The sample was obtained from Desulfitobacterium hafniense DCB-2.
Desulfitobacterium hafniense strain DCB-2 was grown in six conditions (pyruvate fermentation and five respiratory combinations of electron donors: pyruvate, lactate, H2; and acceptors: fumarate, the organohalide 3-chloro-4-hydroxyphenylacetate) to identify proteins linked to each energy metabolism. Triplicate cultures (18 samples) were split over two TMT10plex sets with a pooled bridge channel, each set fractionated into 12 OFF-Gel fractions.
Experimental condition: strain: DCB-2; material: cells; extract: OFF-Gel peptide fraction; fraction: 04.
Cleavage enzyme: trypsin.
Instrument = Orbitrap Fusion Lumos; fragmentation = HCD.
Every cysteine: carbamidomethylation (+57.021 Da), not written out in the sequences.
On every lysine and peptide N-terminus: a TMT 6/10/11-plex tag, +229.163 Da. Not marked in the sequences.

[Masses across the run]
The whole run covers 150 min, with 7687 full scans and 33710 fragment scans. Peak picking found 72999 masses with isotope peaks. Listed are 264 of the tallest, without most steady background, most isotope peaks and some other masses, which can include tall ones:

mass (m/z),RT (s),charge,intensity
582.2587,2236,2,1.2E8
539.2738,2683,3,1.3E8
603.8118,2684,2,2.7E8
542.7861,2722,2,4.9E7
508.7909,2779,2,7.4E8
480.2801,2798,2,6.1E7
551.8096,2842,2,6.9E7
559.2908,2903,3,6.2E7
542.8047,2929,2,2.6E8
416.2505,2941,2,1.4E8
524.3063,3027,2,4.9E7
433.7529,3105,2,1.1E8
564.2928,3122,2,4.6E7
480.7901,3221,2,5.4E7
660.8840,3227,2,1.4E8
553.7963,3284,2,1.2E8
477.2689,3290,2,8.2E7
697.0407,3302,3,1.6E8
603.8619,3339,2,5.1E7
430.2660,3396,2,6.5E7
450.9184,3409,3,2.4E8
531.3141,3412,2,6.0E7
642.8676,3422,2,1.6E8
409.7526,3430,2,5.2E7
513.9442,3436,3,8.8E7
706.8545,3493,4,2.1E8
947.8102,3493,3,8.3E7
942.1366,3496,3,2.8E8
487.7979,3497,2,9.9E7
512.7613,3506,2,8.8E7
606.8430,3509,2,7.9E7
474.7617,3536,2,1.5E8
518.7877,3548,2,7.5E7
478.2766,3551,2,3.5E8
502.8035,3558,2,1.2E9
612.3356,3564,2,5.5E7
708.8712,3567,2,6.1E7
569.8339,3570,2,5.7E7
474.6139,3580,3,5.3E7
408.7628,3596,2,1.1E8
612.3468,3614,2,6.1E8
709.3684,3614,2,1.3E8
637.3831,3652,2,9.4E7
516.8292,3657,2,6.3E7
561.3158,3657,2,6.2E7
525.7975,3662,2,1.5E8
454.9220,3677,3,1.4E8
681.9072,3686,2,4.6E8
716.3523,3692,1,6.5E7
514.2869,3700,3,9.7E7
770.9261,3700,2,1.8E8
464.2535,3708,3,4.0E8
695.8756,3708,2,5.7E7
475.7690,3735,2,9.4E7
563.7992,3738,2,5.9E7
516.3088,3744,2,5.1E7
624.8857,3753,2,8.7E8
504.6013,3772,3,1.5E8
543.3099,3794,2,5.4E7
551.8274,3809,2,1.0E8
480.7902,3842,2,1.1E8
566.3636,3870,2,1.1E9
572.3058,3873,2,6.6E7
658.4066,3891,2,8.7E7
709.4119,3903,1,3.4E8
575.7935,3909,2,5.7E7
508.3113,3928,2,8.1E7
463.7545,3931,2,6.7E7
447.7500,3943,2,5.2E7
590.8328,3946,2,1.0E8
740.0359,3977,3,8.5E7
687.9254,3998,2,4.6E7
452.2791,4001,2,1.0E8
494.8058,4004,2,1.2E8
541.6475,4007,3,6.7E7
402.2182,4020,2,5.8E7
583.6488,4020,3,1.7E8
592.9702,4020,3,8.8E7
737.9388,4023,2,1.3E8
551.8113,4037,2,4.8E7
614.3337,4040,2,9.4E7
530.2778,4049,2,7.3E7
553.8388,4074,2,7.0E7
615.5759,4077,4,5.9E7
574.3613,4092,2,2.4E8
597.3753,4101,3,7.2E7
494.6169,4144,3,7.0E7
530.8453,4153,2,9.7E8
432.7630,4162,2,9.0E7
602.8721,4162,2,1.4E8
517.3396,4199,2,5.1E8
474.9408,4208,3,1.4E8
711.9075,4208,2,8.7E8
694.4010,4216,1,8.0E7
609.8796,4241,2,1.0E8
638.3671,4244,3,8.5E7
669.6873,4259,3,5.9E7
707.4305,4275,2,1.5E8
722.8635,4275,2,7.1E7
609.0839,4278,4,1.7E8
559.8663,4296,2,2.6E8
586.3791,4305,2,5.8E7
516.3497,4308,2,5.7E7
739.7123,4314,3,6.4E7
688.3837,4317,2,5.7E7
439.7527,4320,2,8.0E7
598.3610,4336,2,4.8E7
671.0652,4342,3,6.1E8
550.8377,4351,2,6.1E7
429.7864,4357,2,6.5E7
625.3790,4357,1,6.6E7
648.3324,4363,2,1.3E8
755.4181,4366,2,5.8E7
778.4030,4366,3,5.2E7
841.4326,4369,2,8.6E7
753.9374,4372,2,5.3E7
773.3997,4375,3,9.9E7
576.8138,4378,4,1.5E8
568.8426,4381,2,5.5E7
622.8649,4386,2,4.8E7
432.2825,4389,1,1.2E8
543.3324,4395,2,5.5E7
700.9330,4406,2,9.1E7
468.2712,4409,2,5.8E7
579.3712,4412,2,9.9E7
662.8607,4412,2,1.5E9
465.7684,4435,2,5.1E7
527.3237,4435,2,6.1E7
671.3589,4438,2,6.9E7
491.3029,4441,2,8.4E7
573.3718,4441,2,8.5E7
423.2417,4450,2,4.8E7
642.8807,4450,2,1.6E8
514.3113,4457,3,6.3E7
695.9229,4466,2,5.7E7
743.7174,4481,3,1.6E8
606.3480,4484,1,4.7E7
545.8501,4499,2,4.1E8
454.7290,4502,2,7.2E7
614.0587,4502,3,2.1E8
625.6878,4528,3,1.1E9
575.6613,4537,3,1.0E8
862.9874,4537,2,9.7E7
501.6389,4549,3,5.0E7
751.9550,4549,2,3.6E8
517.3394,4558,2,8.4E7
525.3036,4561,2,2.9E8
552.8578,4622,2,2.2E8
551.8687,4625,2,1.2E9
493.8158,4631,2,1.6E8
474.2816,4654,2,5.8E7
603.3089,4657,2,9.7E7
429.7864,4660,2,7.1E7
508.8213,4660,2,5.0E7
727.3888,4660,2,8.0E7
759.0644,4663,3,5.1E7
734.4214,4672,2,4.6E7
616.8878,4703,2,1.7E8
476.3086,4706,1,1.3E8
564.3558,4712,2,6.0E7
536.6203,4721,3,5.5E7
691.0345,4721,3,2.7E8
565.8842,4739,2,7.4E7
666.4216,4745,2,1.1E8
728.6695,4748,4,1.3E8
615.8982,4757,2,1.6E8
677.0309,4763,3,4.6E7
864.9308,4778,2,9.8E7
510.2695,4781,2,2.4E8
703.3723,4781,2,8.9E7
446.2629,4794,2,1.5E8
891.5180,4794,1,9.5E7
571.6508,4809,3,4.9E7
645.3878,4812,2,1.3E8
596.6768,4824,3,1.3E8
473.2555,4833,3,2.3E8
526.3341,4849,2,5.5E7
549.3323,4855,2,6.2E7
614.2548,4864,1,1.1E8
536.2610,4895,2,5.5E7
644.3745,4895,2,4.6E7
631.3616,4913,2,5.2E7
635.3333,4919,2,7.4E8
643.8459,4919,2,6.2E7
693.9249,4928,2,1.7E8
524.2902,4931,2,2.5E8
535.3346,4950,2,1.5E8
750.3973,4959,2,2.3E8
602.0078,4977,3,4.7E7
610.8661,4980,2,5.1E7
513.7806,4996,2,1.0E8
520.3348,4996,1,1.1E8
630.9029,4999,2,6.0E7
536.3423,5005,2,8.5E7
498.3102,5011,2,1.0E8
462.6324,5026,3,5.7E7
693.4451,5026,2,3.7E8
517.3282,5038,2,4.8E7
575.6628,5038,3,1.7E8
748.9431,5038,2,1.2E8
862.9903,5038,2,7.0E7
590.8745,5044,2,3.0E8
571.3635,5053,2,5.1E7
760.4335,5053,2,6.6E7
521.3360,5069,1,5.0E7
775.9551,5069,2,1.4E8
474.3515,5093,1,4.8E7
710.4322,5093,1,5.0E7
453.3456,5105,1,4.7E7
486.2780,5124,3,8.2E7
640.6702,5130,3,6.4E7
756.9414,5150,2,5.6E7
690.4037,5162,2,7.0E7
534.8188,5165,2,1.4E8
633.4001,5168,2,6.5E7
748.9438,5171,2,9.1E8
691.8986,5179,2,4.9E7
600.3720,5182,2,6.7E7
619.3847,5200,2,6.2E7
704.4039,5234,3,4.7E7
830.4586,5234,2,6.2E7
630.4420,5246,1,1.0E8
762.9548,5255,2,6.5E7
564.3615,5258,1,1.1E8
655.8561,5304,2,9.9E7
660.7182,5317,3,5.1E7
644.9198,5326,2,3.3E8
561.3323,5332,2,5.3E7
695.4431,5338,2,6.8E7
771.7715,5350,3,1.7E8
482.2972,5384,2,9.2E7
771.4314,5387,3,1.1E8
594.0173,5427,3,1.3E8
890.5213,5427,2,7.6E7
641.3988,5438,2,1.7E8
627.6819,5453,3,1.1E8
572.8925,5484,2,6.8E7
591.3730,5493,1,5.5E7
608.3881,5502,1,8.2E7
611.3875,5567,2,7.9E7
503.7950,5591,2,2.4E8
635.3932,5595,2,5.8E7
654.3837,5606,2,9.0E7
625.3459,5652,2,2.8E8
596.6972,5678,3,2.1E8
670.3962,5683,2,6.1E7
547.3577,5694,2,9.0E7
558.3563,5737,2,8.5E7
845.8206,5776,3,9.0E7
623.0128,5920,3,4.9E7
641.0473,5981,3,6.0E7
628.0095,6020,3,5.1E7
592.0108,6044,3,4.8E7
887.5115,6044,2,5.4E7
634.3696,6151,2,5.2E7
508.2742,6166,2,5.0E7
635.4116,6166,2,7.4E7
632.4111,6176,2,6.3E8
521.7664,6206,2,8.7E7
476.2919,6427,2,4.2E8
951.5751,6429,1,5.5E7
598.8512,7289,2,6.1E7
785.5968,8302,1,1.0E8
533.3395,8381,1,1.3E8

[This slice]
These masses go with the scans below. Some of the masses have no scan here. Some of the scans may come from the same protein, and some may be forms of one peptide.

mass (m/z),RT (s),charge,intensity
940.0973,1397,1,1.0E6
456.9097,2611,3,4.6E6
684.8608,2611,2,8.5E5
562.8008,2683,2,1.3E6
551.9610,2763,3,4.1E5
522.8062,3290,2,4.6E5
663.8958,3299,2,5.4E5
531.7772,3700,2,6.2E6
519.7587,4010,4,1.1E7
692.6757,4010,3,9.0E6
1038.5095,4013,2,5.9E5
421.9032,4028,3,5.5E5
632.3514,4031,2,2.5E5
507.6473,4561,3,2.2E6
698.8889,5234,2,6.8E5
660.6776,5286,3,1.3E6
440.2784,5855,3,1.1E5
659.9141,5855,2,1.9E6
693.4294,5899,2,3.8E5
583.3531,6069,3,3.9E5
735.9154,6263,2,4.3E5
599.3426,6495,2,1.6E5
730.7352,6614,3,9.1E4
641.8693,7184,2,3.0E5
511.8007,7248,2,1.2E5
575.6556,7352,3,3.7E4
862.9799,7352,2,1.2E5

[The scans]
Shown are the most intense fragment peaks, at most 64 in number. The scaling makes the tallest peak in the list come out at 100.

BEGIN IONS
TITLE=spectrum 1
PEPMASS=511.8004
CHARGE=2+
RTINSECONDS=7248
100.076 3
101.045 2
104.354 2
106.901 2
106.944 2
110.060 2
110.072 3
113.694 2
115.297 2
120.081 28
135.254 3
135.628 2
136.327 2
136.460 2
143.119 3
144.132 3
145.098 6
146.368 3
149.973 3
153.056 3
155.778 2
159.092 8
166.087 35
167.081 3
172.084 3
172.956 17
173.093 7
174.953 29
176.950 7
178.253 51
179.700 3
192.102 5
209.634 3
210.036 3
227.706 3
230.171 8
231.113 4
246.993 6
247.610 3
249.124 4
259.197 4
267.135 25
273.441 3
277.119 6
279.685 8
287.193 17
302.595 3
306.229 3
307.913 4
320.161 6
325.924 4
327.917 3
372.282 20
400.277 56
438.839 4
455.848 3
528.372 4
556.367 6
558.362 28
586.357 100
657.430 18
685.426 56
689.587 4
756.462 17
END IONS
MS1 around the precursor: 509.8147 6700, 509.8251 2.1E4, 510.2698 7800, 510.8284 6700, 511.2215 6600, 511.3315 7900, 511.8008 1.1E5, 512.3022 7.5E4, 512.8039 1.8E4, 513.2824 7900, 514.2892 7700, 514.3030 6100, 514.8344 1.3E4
Annotated peaks: 166.087 (y1 +F); 267.135 (y2 +T); 287.193 (b1 +G); 400.277 (b2 +L); 586.357 (b3 +W); 685.426 (b4 +V); 756.462 (b5 +A); 249.124 (y2-H2O); 320.161 (y3-H2O); 259.197 (a1); 372.282 (a2); 558.362 (a3); 657.430 (a4); 145.098 (int AT-CO); 173.093 (int AT); 120.081 (imm F); 159.092 (imm W); 230.171 (tag ion)
Candidate: GLWVATF
P(correct): 98%

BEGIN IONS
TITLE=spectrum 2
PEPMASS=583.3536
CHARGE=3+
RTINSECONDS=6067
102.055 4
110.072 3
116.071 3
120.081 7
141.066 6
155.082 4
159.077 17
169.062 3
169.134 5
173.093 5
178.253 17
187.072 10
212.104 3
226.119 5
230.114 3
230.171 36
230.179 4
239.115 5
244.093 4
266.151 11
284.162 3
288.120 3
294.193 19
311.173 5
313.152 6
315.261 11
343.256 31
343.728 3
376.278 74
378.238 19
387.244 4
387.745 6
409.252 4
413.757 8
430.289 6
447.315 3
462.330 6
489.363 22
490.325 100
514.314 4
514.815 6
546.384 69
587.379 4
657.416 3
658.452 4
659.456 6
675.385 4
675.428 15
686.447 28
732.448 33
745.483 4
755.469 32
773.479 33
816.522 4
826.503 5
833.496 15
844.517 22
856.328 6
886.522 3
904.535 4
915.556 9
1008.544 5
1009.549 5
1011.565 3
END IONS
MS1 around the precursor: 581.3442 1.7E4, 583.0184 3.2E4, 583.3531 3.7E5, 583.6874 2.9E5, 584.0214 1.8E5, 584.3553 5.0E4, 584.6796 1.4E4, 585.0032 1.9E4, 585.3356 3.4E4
Annotated peaks: 376.278 (y1 +K); 489.363 (y2 +L); 546.384 (y3 +G); 675.428 (y4 +E); 732.448 (y5 +G); 833.496 (y6 +T); 904.535 (y7 +A); 343.256 (b1 +I); 490.325 (b2 +F); 587.379 (b3 +P); 686.447 (b4 +V); 773.479 (b5 +S); 844.517 (b6 +A); 915.556 (b7 +A); 657.416 (y4-H2O); 886.522 (y7-H2O); 755.469 (b5-H2O); 826.503 (b6-H2O); 315.261 (a1); 462.330 (a2); 658.452 (a4); 745.483 (a5); 816.522 (a6); 141.066 (int SA-H2O); 155.082 (int AT-H2O); 159.077 (int SA); 169.062 (int GE-H2O); 173.093 (int AT); 187.072 (int GE); 212.104 (int SAA-H2O); 230.114 (int SAA); 244.093 (int GEG); 266.151 (int PVS-H2O); 284.162 (int PVS); 288.120 (int TGE); 102.055 (imm E); 120.081 (imm F); 230.171 (tag ion)
Candidate: IFPVSAATGEGLK
P(correct): 99%

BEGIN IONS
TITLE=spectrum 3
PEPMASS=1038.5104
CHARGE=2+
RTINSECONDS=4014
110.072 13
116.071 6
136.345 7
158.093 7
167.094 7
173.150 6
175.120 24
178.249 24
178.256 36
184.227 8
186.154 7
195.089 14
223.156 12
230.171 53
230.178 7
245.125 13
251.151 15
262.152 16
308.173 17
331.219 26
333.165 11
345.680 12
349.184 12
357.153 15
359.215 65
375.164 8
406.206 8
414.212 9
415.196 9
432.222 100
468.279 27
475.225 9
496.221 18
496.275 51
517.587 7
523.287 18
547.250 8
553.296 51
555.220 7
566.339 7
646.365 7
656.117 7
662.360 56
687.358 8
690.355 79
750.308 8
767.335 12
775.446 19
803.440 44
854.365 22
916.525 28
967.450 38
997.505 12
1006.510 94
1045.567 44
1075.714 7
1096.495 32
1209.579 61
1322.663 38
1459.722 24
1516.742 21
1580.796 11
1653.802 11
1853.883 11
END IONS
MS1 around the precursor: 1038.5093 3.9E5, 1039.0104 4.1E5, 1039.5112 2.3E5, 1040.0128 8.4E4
Annotated peaks: 175.120 (y1 +R); 262.152 (y2 +S); 349.184 (y3 +S); 496.221 (y4 +M[+15.9949]); 359.215 (b1 +E); 496.275 (b2 +H); 553.296 (b3 +G); 690.355 (b4 +H); 803.440 (b5 +I); 916.525 (b6 +L); 1045.567 (b7 +E); 1580.796 (b12); 158.093 (y1-NH3); 245.125 (y2-NH3); 432.222 (y4-CH4SO); 547.250 (y5-CH4SO); 767.335 (y7-CH4SO); 854.365 (y8-CH4SO); 967.450 (y9-CH4SO); 1096.495 (y10-CH4SO); 1209.579 (y11-CH4SO); 1322.663 (y12-CH4SO); 1459.722 (y13-CH4SO); 1516.742 (y14-CH4SO); 1653.802 (y15-CH4SO); 331.219 (a1); 468.279 (a2); 662.360 (a4); 775.446 (a5); 1006.510 (parent-CH4SO^2); 308.173 (int GHI); 110.072 (imm H); 230.171 (tag ion)
Candidate: EHGHILELSYGDM[+15.9949]SSR
P(correct): 99%

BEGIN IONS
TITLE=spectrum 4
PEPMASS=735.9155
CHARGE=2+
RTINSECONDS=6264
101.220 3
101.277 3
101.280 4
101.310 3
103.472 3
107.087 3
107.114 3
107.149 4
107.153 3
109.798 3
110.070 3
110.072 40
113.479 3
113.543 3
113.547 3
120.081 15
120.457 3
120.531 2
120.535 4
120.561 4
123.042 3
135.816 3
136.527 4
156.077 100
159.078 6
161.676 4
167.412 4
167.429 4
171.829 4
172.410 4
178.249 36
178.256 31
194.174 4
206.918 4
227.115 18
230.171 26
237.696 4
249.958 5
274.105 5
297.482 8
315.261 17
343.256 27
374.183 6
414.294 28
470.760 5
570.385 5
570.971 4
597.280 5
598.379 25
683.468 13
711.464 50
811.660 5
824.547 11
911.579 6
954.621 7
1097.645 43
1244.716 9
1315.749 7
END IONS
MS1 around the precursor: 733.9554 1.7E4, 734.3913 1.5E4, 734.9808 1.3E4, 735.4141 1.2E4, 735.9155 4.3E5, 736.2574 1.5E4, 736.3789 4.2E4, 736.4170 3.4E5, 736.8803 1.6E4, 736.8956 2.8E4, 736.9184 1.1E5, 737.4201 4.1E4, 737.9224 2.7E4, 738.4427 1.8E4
Annotated peaks: 156.077 (y1 +H); 227.115 (y2 +A); 374.183 (y3 +F); 343.256 (b1 +I); 414.294 (b2 +A); 598.379 (b4 +PS); 711.464 (b5 +I); 824.547 (b6 +L); 911.579 (b7 +S); 1097.645 (b9 +AD); 1244.716 (b10 +F); 1315.749 (b11 +A); 315.261 (a1); 570.385 (a4); 683.468 (a5); 159.078 (int SA); 274.105 (int SAD); 110.072 (imm H); 120.081 (imm F); 230.171 (tag ion)
Candidate: IAPSILSADFAH
P(correct): 99%

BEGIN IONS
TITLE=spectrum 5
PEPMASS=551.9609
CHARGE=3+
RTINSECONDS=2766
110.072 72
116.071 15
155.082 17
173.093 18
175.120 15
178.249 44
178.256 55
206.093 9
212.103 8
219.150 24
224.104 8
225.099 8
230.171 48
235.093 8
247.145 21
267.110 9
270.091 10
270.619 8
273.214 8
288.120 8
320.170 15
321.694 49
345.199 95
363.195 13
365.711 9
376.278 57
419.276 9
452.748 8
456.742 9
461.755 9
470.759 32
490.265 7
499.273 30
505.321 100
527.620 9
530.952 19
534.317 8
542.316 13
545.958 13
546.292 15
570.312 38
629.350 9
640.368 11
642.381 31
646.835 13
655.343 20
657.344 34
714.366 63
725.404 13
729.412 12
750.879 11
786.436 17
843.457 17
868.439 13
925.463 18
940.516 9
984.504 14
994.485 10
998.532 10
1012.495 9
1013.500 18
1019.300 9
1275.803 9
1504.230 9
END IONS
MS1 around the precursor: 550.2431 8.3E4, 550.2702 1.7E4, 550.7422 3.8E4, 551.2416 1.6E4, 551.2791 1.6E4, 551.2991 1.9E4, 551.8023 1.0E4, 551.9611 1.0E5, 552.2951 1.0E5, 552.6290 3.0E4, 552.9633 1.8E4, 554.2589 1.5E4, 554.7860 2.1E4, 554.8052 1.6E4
Annotated peaks: 376.278 (y1 +K); 505.321 (y2 +E); 642.381 (y3 +H); 321.694 (y3^2); 729.412 (y4 +S); 786.436 (y5 +G); 843.457 (y6 +G); 940.516 (y7 +P); 470.759 (y7^2); 655.343 (y12^2); 345.199 (b1 +D); 499.273 (b3 +PG); 570.312 (b4 +A); 657.344 (b5 +S); 714.366 (b6 +G); 868.439 (b8 +PG); 925.463 (b9 +G); 1012.495 (b10 +S); 461.755 (y7-H2O^2); 490.265 (y8-H2O^2); 646.835 (y12-NH3^2); 994.485 (b10-H2O); 542.316 (a4); 629.350 (a5); 984.504 (a10); 545.958 (parent-H2O^3); 155.082 (int PG); 212.103 (int GPG); 225.099 (int SH); 267.110 (int HE); 110.072 (imm H); 230.171 (tag ion); 546.292 (parent-H2O^3 isotope)
Candidate: DPGASGPGGSHEK
P(correct): 99%

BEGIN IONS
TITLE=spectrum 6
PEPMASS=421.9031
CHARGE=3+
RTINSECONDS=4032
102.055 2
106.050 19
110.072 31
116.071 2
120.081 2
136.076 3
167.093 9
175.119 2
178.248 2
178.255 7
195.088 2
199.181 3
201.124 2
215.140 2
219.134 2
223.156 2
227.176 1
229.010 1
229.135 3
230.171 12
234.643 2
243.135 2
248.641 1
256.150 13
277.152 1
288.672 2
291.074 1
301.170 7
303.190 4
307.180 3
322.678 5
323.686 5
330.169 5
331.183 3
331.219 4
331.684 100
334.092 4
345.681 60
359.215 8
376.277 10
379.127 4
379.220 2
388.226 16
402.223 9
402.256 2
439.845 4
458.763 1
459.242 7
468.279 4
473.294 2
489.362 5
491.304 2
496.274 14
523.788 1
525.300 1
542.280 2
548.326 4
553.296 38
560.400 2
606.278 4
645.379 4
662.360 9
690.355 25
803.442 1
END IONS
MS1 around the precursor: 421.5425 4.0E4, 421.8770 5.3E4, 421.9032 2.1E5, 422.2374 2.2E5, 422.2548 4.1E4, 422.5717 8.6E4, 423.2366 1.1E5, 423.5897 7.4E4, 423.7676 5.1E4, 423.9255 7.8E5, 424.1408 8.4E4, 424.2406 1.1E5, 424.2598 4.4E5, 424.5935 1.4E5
Against scan 3, the neutral mass is about 812.32 Da lighter. The peaks in common include scan 3's b1, b2, b3, b4 and b5.
Annotated peaks: 106.050 (y1 +S); 219.134 (y2 +L); 359.215 (b1 +E); 496.274 (b2 +H); 248.641 (b2^2); 553.296 (b3 +G); 277.152 (b3^2); 690.355 (b4 +H); 345.681 (b4^2); 803.442 (b5 +I); 402.223 (b5^2); 458.763 (b6^2 +L); 201.124 (y2-H2O); 330.169 (y3-H2O); 331.219 (a1); 468.279 (a2); 525.300 (a3); 662.360 (a4); 167.093 (int HG-CO); 195.088 (int HG); 199.181 (int IL-CO); 215.140 (int LE-CO); 227.176 (int IL); 243.135 (int LE); 102.055 (imm E); 110.072 (imm H); 230.171 (tag ion)
Candidate: EHGHILELS
P(correct): 99%

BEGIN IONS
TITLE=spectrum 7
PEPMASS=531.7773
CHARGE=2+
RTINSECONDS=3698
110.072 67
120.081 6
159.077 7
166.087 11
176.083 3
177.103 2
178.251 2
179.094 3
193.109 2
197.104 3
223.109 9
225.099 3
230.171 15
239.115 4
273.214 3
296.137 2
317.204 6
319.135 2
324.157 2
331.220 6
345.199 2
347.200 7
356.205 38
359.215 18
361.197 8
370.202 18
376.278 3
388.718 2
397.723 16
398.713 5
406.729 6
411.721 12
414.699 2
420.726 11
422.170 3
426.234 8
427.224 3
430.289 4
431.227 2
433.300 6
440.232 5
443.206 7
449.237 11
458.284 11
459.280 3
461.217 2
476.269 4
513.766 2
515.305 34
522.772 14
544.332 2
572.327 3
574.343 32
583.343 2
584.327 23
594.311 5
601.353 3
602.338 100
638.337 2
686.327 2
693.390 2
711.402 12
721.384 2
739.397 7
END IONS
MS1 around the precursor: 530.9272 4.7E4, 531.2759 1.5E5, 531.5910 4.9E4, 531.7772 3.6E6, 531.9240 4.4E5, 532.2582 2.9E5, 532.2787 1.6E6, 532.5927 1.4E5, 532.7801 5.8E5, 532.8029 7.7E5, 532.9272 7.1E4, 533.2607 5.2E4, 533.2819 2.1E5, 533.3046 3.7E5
Annotated peaks: 166.087 (y1 +F); 223.109 (y2 +G); 324.157 (y3 +T); 461.217 (y4 +H); 359.215 (b1 +E); 458.284 (b2 +V); 515.305 (b3 +G); 602.338 (b4 +S); 739.397 (b5 +H); 370.202 (b5^2); 420.726 (b6^2 +T); 449.237 (b7^2 +G); 443.206 (y4-H2O); 686.327 (y7-H2O); 584.327 (b4-H2O); 721.384 (b5-H2O); 361.197 (b5-H2O^2); 411.721 (b6-H2O^2); 440.232 (b7-H2O^2); 331.220 (a1); 430.289 (a2); 574.343 (a4); 711.402 (a5); 522.772 (parent-H2O^2); 159.077 (int TG); 197.104 (int SH-CO); 225.099 (int SH); 239.115 (int HT); 296.137 (int HTG); 110.072 (imm H); 120.081 (imm F); 230.171 (tag ion)
Candidate: EVGSHTGF
P(correct): 99%

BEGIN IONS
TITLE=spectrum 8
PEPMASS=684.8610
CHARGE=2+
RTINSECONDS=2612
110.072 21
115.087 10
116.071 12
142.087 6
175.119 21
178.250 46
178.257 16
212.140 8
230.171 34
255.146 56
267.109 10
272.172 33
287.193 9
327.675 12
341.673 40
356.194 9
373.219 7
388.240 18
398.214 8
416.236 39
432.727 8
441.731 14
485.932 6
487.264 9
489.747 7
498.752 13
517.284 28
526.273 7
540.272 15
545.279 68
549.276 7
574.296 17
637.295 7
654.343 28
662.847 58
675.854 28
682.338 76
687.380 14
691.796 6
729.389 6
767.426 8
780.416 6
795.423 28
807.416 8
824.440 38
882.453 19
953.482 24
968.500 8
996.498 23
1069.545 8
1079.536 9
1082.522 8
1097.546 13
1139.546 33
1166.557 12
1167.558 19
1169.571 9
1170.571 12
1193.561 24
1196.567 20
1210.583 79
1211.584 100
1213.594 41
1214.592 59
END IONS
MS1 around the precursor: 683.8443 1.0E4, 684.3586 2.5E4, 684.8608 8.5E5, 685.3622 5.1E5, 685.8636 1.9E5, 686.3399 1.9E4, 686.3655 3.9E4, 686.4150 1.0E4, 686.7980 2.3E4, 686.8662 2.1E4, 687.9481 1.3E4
Annotated peaks: 175.119 (y1 +R); 272.172 (y2 +P); 373.219 (y3 +T); 487.264 (y4 +N); 574.296 (y5 +S); 687.380 (y6 +L); 824.440 (y7 +H); 953.482 (y8 +E); 1082.522 (y9 +E); 287.193 (b1 +G); 416.236 (b2 +E); 545.279 (b3 +E); 682.338 (b4 +H); 795.423 (b5 +L); 398.214 (b5^2); 882.453 (b6 +S); 441.731 (b6^2); 996.498 (b7 +N); 498.752 (b7^2); 1097.546 (b8 +T); 549.276 (b8^2); 255.146 (y2-NH3); 356.194 (y3-NH3); 807.416 (y7-NH3); 432.727 (b6-H2O^2); 489.747 (b7-H2O^2); 1079.536 (b8-H2O); 540.272 (b8-H2O^2); 388.240 (a2); 517.284 (a3); 654.343 (a4); 767.426 (a5); 968.500 (a7); 1069.545 (a8); 675.854 (parent-H2O^2); 267.109 (int EH); 110.072 (imm H); 230.171 (tag ion)
Candidate: GEEHLSNTPR
P(correct): 99%

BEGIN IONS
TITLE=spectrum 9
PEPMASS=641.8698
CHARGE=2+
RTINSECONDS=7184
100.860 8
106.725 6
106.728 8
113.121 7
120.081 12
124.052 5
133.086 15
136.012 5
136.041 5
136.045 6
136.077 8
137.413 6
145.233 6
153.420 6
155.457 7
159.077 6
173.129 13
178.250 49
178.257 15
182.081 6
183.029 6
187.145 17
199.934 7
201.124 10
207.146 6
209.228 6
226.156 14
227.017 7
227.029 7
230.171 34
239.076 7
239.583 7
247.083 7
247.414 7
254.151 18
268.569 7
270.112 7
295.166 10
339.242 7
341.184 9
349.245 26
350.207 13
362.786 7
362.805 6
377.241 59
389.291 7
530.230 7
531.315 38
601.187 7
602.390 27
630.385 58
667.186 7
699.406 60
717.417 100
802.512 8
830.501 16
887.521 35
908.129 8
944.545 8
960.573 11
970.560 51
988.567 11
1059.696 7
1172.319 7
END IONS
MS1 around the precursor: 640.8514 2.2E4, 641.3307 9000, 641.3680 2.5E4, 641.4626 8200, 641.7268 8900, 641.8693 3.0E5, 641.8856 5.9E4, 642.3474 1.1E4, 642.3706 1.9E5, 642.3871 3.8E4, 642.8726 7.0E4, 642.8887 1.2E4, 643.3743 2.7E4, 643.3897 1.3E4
Annotated peaks: 182.081 (y1 +Y); 295.166 (y2 +I); 377.241 (b1 +F); 531.315 (b3 +PG); 630.385 (b4 +V); 717.417 (b5 +S); 830.501 (b6 +L); 887.521 (b7 +G); 988.567 (b8 +T); 699.406 (b5-H2O); 970.560 (b8-H2O); 349.245 (a1); 602.390 (a4); 960.573 (a8); 159.077 (int GT); 173.129 (int SL-CO); 201.124 (int SL); 254.151 (int PGV); 341.184 (int PGVS); 120.081 (imm F); 136.077 (imm Y); 230.171 (tag ion)
Candidate: FPGVSLGTIY
P(correct): 99%

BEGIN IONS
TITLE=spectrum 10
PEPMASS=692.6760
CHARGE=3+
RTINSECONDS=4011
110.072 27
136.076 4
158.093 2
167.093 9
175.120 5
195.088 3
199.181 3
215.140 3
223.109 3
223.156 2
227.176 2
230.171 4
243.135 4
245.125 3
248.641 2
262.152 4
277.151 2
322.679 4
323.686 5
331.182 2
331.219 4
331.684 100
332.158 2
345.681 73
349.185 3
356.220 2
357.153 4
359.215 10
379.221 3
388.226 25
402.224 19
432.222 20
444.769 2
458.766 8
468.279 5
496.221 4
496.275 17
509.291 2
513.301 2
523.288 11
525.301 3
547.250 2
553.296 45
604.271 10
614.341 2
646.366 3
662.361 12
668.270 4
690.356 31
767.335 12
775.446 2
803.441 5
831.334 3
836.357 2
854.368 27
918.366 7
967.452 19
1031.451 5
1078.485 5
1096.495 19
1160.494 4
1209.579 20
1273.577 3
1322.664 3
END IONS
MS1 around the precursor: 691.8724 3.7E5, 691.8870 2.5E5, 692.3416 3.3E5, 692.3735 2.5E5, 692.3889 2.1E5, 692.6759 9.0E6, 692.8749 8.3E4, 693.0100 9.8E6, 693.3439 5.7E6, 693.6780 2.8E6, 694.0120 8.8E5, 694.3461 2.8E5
The same neutral mass as scan 3, in a different charge state and at about the same time. Recurring here: that scan's b2, b3, b4, b5, y1, y2, y3 and y4.
Annotated peaks: 175.120 (y1 +R); 262.152 (y2 +S); 349.185 (y3 +S); 496.221 (y4 +M[+15.9949]); 668.270 (y6 +GD); 831.334 (y7 +Y); 918.366 (y8 +S); 1031.451 (y9 +L); 1160.494 (y10 +E); 1273.577 (y11 +L); 359.215 (b1 +E); 496.275 (b2 +H); 248.641 (b2^2); 553.296 (b3 +G); 277.151 (b3^2); 690.356 (b4 +H); 345.681 (b4^2); 803.441 (b5 +I); 402.224 (b5^2); 458.766 (b6^2 +L); 523.288 (b7^2 +E); 158.093 (y1-NH3); 245.125 (y2-NH3); 332.158 (y3-NH3); 432.222 (y4-CH4SO); 547.250 (y5-CH4SO); 604.271 (y6-CH4SO); 767.335 (y7-CH4SO); 854.368 (y8-CH4SO); 967.452 (y9-CH4SO); 1096.495 (y10-CH4SO); 1209.579 (y11-CH4SO); 1322.664 (y12-CH4SO); 614.341 (b9-H2O^2); 331.219 (a1); 468.279 (a2); 525.301 (a3); 662.361 (a4); 775.446 (a5); 167.093 (int HG-CO); 195.088 (int HG); 199.181 (int IL-CO); 215.140 (int LE-CO); 227.176 (int IL); 243.135 (int LE); 356.220 (int ILE); 110.072 (imm H); 136.076 (imm Y); 230.171 (tag ion)
Candidate: EHGHILELSYGDM[+15.9949]SSR
P(correct): 99%

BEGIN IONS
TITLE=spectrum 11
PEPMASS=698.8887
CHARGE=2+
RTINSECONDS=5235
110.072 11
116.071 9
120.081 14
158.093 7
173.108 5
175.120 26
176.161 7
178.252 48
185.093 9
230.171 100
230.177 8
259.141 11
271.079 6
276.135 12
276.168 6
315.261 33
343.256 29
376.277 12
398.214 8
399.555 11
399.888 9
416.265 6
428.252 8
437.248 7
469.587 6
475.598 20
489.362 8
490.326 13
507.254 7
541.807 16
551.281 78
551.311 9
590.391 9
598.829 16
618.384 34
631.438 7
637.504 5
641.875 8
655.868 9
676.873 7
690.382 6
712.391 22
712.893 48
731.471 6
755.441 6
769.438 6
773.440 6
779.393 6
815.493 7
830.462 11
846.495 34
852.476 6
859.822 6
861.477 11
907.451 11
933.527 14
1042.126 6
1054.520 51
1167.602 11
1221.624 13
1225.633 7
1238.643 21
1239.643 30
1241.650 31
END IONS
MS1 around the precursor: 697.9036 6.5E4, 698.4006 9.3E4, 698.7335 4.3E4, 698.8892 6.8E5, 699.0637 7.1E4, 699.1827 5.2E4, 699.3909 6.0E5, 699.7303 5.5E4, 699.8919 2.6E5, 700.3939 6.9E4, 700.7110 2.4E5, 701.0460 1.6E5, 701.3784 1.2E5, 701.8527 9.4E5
Annotated peaks: 175.120 (y1 +R); 276.168 (y2 +T); 551.281 (y5 +SST); 779.393 (y7 +LD); 907.451 (y8 +Q); 1054.520 (y9 +F); 343.256 (b1 +I); 490.326 (b2 +F); 618.384 (b3 +Q); 731.471 (b4 +L); 846.495 (b5 +D); 933.527 (b6 +S); 158.093 (y1-NH3); 259.141 (y2-NH3); 315.261 (a1); 590.391 (a3); 120.081 (imm F); 230.171 (tag ion)
Candidate: IFQLDSSTTR
P(correct): 99%

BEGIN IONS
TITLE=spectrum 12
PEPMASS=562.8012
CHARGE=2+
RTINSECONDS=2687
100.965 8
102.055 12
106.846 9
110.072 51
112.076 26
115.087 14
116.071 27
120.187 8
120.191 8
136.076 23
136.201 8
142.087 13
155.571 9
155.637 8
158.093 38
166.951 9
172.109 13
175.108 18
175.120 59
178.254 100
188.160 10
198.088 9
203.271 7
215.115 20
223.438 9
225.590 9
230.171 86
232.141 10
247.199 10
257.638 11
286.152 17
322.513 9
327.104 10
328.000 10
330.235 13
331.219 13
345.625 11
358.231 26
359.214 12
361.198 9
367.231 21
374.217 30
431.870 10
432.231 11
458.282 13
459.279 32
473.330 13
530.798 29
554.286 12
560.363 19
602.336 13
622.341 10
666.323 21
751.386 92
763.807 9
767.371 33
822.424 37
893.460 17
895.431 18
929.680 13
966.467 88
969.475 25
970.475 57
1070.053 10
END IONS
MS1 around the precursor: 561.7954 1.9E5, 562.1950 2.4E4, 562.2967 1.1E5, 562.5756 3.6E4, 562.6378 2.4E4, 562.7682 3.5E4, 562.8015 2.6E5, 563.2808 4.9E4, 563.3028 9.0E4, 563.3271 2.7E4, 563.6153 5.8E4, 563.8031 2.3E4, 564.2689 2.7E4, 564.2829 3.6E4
Annotated peaks: 175.120 (y1 +R); 232.141 (y2 +G); 374.217 (y4 +AA); 666.323 (y6 +YE); 767.371 (y7 +T); 358.231 (b1 +Q); 459.279 (b2 +T); 622.341 (b3 +Y); 751.386 (b4 +E); 822.424 (b5 +A); 893.460 (b6 +A); 158.093 (y1-NH3); 215.115 (y2-NH3); 286.152 (y3-NH3); 330.235 (a1); 554.286 (parent-NH3^2); 102.055 (imm E); 136.076 (imm Y); 230.171 (tag ion)
Candidate: QTYEAAGR
P(correct): 99%

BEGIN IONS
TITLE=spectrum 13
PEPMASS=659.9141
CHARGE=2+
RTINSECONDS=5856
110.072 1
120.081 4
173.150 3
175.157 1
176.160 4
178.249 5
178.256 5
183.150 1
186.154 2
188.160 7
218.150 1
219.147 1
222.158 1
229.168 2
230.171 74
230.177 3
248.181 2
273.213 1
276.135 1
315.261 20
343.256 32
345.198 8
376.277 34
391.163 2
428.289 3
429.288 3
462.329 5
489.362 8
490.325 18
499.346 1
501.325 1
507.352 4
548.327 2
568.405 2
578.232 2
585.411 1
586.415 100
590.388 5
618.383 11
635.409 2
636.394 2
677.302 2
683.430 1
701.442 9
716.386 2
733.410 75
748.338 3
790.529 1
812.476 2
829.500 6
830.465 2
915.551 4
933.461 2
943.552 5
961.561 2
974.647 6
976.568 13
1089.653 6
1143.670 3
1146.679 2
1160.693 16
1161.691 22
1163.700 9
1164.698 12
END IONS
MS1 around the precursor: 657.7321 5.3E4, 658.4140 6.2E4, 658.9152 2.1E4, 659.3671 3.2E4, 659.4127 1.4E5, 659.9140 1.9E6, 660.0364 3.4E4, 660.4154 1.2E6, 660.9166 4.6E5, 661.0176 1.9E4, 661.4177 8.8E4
Annotated peaks: 376.277 (y1 +K); 489.362 (y2 +L); 586.415 (y3 +P); 701.442 (y4 +D); 829.500 (y5 +Q); 976.568 (y6 +F); 343.256 (b1 +L); 490.325 (b2 +F); 618.383 (b3 +Q); 733.410 (b4 +D); 830.465 (b5 +P); 943.552 (b6 +L); 568.405 (y3-H2O); 683.430 (y4-H2O); 812.476 (y5-NH3); 716.386 (b4-NH3); 315.261 (a1); 462.329 (a2); 590.388 (a3); 915.551 (a6); 276.135 (int FQ); 391.163 (int FQD); 120.081 (imm F); 230.171 (tag ion)
Candidate: LFQDPLK
P(correct): 99%

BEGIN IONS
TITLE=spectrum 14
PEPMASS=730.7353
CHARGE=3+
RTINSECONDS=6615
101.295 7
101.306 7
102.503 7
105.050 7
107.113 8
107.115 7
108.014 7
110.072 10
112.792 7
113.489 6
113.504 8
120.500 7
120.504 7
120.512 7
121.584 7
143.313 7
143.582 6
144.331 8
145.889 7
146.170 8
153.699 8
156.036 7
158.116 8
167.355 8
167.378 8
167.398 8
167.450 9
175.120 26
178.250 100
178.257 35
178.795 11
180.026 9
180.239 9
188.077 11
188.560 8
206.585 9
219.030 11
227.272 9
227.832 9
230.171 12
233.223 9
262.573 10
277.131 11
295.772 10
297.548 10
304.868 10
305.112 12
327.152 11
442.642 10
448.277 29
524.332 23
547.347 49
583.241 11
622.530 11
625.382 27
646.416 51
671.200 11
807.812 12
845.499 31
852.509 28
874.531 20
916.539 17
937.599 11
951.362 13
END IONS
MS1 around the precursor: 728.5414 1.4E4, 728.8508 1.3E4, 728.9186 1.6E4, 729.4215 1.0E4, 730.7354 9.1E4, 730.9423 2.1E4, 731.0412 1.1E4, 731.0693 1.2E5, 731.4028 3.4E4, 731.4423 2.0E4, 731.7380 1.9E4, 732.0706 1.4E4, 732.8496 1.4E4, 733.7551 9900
Annotated peaks: 175.120 (y1 +R); 524.332 (y4 +HVI); 625.382 (y5 +T); 852.509 (y7 +NI); 448.277 (b2 +FA); 547.347 (b3 +V); 646.416 (b4 +V); 874.531 (b6 +ID); 110.072 (imm H); 230.171 (tag ion)
Candidate: FAVVIDDTTM[+15.9949]NITHVIR
P(correct): 99%

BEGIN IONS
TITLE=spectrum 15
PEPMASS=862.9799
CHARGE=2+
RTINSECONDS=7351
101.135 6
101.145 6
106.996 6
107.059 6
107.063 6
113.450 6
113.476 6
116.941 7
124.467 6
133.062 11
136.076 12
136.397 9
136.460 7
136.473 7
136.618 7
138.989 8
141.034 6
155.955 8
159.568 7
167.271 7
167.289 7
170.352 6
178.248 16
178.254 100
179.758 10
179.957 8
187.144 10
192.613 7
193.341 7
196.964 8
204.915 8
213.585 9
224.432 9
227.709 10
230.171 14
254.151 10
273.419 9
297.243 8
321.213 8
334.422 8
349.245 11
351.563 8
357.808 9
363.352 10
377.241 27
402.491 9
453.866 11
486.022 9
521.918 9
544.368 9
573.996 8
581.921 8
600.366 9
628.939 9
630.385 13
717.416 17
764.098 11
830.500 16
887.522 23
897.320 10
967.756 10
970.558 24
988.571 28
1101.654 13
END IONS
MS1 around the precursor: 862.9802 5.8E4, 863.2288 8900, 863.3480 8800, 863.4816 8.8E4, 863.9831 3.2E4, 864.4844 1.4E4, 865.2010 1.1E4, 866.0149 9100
Relative to scan 9, this peptide measures about 442.22 Da heavier. Recurring here: scan 9's b1, b4, b5, b6, b7 and b8.
Annotated peaks: 133.062 (y1 +N); 377.241 (b1 +F); 630.385 (b4 +PGV); 717.416 (b5 +S); 830.500 (b6 +L); 887.522 (b7 +G); 988.571 (b8 +T); 1101.654 (b9 +I); 970.558 (b8-H2O); 349.245 (a1); 254.151 (int PGV); 136.076 (imm Y); 230.171 (tag ion)
Candidate: FPGVSLGTIYNTLN
P(correct): 99%

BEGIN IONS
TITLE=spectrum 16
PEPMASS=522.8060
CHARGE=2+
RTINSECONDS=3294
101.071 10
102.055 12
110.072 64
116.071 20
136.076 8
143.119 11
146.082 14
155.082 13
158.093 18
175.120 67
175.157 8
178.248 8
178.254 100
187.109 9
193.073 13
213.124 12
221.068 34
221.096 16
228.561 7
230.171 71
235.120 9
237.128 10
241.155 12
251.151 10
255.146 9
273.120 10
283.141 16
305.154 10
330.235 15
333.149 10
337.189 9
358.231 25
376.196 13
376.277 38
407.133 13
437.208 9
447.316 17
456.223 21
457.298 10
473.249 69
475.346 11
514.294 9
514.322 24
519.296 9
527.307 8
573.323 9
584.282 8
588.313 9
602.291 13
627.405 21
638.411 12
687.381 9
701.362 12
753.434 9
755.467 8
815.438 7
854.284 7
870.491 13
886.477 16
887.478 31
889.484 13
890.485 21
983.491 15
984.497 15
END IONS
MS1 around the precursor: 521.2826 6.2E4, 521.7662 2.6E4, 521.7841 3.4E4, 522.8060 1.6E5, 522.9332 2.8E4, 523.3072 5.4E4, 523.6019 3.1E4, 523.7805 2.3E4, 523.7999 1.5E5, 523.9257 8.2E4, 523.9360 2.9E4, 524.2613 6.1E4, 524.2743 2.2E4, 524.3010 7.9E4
Annotated peaks: 175.120 (y1 +R); 588.313 (y5); 687.381 (y6 +V); 358.231 (b1 +Q); 457.298 (b2 +V); 514.322 (b3 +G); 627.405 (b4 +L); 755.467 (b5 +Q); 870.491 (b6 +D); 158.093 (y1-NH3); 273.120 (y2-NH3); 330.235 (a1); 514.294 (parent-NH3^2); 101.071 (imm Q); 230.171 (tag ion)
Candidate: QVGLQDR
P(correct): 98%

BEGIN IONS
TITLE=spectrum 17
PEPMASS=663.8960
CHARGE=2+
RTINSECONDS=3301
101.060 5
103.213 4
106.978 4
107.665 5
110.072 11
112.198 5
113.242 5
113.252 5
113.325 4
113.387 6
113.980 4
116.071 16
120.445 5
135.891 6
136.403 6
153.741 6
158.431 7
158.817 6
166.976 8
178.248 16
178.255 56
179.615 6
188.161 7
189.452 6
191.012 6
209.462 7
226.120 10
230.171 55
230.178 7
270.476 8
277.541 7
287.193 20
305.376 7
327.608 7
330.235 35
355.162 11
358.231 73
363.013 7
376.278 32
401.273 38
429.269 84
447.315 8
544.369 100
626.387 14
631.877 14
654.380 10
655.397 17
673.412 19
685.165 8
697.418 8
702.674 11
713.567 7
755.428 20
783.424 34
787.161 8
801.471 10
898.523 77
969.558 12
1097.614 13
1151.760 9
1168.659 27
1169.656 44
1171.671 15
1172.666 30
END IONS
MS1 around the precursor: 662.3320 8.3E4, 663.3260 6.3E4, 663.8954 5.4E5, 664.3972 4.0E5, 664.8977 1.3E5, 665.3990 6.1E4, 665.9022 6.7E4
Annotated peaks: 376.278 (y1 +K); 447.315 (y2 +A); 544.369 (y3 +P); 673.412 (y4 +E); 801.471 (y5 +Q); 898.523 (y6 +P); 969.558 (y7 +A); 287.193 (b1 +G); 358.231 (b2 +A); 429.269 (b3 +A); 654.380 (b5 +PQ); 783.424 (b6 +E); 655.397 (y4-H2O); 330.235 (a2); 401.273 (a3); 626.387 (a5); 755.428 (a6); 226.120 (int PQ); 355.162 (int PQE); 230.171 (tag ion)
Candidate: GAAPQEPAK
P(correct): 99%

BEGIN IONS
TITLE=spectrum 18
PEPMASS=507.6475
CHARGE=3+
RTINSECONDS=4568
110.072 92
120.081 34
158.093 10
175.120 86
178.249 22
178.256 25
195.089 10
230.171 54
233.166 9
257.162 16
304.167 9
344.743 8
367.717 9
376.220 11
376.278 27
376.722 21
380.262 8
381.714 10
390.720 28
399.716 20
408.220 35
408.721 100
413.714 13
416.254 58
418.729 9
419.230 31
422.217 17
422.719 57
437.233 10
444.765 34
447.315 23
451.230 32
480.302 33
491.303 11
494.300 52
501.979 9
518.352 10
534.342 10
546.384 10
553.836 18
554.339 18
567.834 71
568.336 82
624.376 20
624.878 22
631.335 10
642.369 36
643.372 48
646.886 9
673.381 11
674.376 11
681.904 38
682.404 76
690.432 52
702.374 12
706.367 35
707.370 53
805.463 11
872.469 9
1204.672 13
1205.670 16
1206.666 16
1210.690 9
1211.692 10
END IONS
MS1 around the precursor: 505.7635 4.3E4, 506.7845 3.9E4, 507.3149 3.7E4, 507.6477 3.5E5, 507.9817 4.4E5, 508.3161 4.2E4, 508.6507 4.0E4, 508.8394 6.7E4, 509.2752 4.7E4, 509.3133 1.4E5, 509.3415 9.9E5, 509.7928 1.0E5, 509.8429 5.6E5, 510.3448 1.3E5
Annotated peaks: 175.120 (y1 +R); 534.342 (y4 +FIV); 690.432 (y6 +GV); 805.463 (y7 +D); 416.254 (b3^2 +KED); 444.765 (b4^2 +G); 494.300 (b5^2 +V); 567.834 (b6^2 +F); 624.376 (b7^2 +I); 158.093 (y1-NH3); 257.162 (y2-NH3); 304.167 (int GVF); 120.081 (imm F); 230.171 (tag ion); 568.336 (b6^2 isotope); 624.878 (b7^2 isotope)
Candidate: KEDGVFIVR
P(correct): 99%

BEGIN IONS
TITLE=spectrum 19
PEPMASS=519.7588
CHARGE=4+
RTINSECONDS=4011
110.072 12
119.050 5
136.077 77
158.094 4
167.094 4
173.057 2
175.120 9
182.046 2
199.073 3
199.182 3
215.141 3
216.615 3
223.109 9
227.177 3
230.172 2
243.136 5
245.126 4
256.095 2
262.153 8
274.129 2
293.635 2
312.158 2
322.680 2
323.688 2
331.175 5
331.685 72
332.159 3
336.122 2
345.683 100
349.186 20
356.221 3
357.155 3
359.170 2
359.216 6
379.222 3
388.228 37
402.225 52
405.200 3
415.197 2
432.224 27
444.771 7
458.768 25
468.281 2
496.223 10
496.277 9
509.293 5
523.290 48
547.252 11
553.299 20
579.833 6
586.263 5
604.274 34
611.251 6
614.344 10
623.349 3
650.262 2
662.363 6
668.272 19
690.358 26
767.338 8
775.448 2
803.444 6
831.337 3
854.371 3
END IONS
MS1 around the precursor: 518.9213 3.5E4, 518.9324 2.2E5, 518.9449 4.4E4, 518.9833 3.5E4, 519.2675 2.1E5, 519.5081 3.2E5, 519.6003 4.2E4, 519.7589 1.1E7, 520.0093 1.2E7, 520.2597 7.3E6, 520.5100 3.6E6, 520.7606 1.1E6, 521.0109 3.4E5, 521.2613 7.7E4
Same neutral mass as scan 10, at another charge and at about the same time. Shared peaks include that scan's b6^2, b7^2, y1, y2, y3, y4, y6 and y7.
Annotated peaks: 175.120 (y1 +R); 262.153 (y2 +S); 349.186 (y3 +S); 496.223 (y4 +M[+15.9949]); 611.251 (y5 +D); 668.272 (y6 +G); 831.337 (y7 +Y); 359.216 (b1 +E); 496.277 (b2 +H); 553.299 (b3 +G); 690.358 (b4 +H); 345.683 (b4^2); 803.444 (b5 +I); 402.225 (b5^2); 458.768 (b6^2 +L); 523.290 (b7^2 +E); 579.833 (b8^2 +L); 623.349 (b9^2 +S); 158.094 (y1-NH3); 245.126 (y2-NH3); 331.175 (y3-H2O); 332.159 (y3-NH3); 432.224 (y4-CH4SO); 547.252 (y5-CH4SO); 604.274 (y6-CH4SO); 650.262 (y6-H2O); 767.338 (y7-CH4SO); 854.371 (y8-CH4SO); 614.344 (b9-H2O^2); 468.281 (a2); 662.363 (a4); 775.448 (a5); 173.057 (int GD); 199.182 (int IL-CO); 215.141 (int LE-CO); 227.177 (int IL); 243.136 (int LE); 336.122 (int YGD); 356.221 (int ILE); 110.072 (imm H); 136.077 (imm Y); 230.172 (tag ion)
Candidate: EHGHILELSYGDM[+15.9949]SSR
P(correct): 99%

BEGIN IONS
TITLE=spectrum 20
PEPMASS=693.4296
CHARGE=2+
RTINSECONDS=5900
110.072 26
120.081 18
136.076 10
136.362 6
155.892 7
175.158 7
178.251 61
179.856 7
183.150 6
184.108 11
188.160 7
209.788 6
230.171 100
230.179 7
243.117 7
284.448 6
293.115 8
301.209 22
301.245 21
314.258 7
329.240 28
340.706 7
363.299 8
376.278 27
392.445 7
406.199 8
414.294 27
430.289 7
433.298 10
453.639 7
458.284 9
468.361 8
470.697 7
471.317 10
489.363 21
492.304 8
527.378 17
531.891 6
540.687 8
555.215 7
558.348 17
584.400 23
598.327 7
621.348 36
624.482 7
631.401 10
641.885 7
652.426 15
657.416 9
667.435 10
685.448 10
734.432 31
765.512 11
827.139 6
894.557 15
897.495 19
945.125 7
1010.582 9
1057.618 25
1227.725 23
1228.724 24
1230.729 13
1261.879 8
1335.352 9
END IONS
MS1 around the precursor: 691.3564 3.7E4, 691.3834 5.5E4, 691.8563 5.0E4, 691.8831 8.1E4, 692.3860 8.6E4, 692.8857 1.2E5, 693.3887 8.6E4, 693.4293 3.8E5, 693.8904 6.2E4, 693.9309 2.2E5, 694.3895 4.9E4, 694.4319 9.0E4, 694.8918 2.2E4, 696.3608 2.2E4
Annotated peaks: 376.278 (y1 +K); 489.363 (y2 +L); 652.426 (y3 +Y); 765.512 (y4 +L); 894.557 (y5 +E); 1057.618 (y6 +Y); 329.240 (b1 +V); 492.304 (b2 +Y); 621.348 (b3 +E); 734.432 (b4 +L); 897.495 (b5 +Y); 1010.582 (b6 +L); 301.245 (a1); 406.199 (int YEL); 136.076 (imm Y); 230.171 (tag ion)
Candidate: VYELYLK
P(correct): 99%

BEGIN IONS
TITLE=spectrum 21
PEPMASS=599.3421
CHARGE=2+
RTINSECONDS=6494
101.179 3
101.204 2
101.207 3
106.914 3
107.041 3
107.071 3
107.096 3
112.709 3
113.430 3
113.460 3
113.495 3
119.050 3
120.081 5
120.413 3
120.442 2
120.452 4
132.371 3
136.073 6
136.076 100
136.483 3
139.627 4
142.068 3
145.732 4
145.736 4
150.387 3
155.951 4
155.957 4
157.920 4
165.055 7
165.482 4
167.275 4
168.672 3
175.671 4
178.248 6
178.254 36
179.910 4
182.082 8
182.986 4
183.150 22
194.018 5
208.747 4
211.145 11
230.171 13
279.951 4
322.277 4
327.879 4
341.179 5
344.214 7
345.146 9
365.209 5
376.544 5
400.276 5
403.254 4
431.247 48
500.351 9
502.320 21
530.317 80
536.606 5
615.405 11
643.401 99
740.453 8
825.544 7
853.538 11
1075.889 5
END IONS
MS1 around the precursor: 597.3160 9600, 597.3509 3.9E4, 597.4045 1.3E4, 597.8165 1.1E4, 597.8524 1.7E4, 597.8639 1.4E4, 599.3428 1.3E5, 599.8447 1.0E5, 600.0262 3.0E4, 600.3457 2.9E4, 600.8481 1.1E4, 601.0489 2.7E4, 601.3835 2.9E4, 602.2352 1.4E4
Annotated peaks: 182.082 (y1 +Y); 345.146 (y2 +Y); 344.214 (b1 +N); 431.247 (b2 +S); 530.317 (b3 +V); 643.401 (b4 +I); 740.453 (b5 +P); 853.538 (b6 +I); 403.254 (a2); 502.320 (a3); 615.405 (a4); 825.544 (a6); 183.150 (int IP-CO); 211.145 (int IP); 136.076 (imm Y); 230.171 (tag ion)
Candidate: NSVIPIYY
P(correct): 99%

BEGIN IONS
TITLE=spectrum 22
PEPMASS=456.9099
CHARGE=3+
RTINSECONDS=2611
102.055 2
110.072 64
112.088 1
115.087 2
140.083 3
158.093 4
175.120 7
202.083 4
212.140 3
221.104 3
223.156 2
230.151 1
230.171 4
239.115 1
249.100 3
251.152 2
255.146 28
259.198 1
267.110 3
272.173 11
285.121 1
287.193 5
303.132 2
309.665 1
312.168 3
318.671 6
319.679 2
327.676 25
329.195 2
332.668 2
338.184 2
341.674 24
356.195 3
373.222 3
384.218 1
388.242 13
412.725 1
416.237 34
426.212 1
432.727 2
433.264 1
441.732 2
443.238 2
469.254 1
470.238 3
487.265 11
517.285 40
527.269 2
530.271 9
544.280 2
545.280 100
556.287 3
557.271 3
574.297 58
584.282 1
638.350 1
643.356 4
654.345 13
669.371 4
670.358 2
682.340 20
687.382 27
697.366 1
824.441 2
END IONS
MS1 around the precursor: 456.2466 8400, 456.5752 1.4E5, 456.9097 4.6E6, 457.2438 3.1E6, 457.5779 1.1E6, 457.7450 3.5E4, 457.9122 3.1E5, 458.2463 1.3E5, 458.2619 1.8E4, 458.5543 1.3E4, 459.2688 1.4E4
Same neutral mass as scan 8, in a different charge state and at about the same time. Recurring here: that scan's b6^2, y1, y2, y3, y4, y5, y6 and y7.
Annotated peaks: 175.120 (y1 +R); 272.173 (y2 +P); 373.222 (y3 +T); 487.265 (y4 +N); 574.297 (y5 +S); 687.382 (y6 +L); 824.441 (y7 +H); 412.725 (y7^2); 287.193 (b1 +G); 416.237 (b2 +E); 545.280 (b3 +E); 682.340 (b4 +H); 341.674 (b4^2); 441.732 (b6^2 +LS); 158.093 (y1-NH3); 255.146 (y2-NH3); 356.195 (y3-NH3); 469.254 (y4-H2O); 470.238 (y4-NH3); 556.287 (y5-H2O); 557.271 (y5-NH3); 669.371 (y6-H2O); 670.358 (y6-NH3); 527.269 (b3-H2O); 332.668 (b4-H2O^2); 432.727 (b6-H2O^2); 259.198 (a1); 388.242 (a2); 517.285 (a3); 654.345 (a4); 202.083 (int SN); 223.156 (int HL-CO); 239.115 (int EH-CO); 249.100 (int EH-H2O); 251.152 (int HL); 267.110 (int EH); 285.121 (int SNT-H2O); 303.132 (int SNT); 338.184 (int HLS); 102.055 (imm E); 110.072 (imm H); 112.088 (imm R-NH3); 230.171 (tag ion)
Candidate: GEEHLSNTPR
P(correct): 99%

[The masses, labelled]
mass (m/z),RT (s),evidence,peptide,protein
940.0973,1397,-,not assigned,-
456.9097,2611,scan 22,GEEHLSNTPR,gltX
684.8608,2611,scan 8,GEEHLSNTPR,gltX
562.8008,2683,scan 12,QTYEAAGR,gltX
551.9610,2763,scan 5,DPGASGPGGSHEK,N-acetylmuramoyl-L-alanine amidase (B8FWI7)
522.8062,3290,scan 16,QVGLQDR,N-acetylmuramoyl-L-alanine amidase (B8FWI7)
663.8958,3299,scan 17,GAAPQEPAK,"Molybdenum ABC transporter, periplasmic molybdate-binding protein (B8FWR3)"
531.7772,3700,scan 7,EVGSHTGF,"Ferric uptake regulator, Fur family (B8FT71)"
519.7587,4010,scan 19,EHGHILELSYGDM[+15.9949]SSR,"Ferric uptake regulator, Fur family (B8FT71)"
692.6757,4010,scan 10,EHGHILELSYGDM[+15.9949]SSR,"Ferric uptake regulator, Fur family (B8FT71)"
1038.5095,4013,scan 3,EHGHILELSYGDM[+15.9949]SSR,"Ferric uptake regulator, Fur family (B8FT71)"
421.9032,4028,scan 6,EHGHILELS,"Ferric uptake regulator, Fur family (B8FT71)"
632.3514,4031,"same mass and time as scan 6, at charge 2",EHGHILELS,"Ferric uptake regulator, Fur family (B8FT71)"
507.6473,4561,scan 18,KEDGVFIVR,gltX
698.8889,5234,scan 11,IFQLDSSTTR,"Transcriptional regulator, GntR family (B8FYN0)"
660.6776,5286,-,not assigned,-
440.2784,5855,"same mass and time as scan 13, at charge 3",LFQDPLK,ABC transporter related (B8FR70)
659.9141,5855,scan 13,LFQDPLK,ABC transporter related (B8FR70)
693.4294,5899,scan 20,VYELYLK,ATP-dependent DNA helicase (B8FP41)
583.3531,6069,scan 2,IFPVSAATGEGLK,obg
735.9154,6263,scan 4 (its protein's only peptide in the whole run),IAPSILSADFAH,rpe (rests on one peptide)
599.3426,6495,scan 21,NSVIPIYY,"Transcriptional regulator, GntR family (B8FYN0)"
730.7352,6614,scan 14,FAVVIDDTTM[+15.9949]NITHVIR,gltX
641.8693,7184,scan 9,FPGVSLGTIY,"Ferric uptake regulator, Fur family (B8FT71)"
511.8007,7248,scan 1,GLWVATF,ATP-dependent DNA helicase (B8FP41)
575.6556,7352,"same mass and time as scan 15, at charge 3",FPGVSLGTIYNTLN,"Ferric uptake regulator, Fur family (B8FT71)"
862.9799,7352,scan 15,FPGVSLGTIYNTLN,"Ferric uptake regulator, Fur family (B8FT71)"

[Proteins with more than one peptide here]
- Scans 1 and 20: 2 peptides of ATP-dependent DNA helicase (Dhaf_1514, B8FP41). These scans cover residues 80-86 and 171-177 of its 755 residues.
- Scans 3, 6, 7, 9, 10, 15 and 19: 5 peptides of Ferric uptake regulator, Fur family (Dhaf_4078, B8FT71). These scans cover residues 48-61, 65-80 and 112-119 of its 144 residues.
- Scans 5 and 16: 2 peptides of N-acetylmuramoyl-L-alanine amidase (Dhaf_4484, B8FWI7). These scans cover residues 367-379 and 480-486 of its 543 residues.
- Scans 8, 12, 14, 18 and 22: 4 peptides of Glutamate--tRNA ligase (gltX, Q250Q8). These scans cover residues 31-39, 141-148 and 195-221 of its 488 residues.
- Scans 11 and 21: 2 peptides of Transcriptional regulator, GntR family (Dhaf_2930, B8FYN0). These scans cover residues 10-17 and 123-132 of its 259 residues.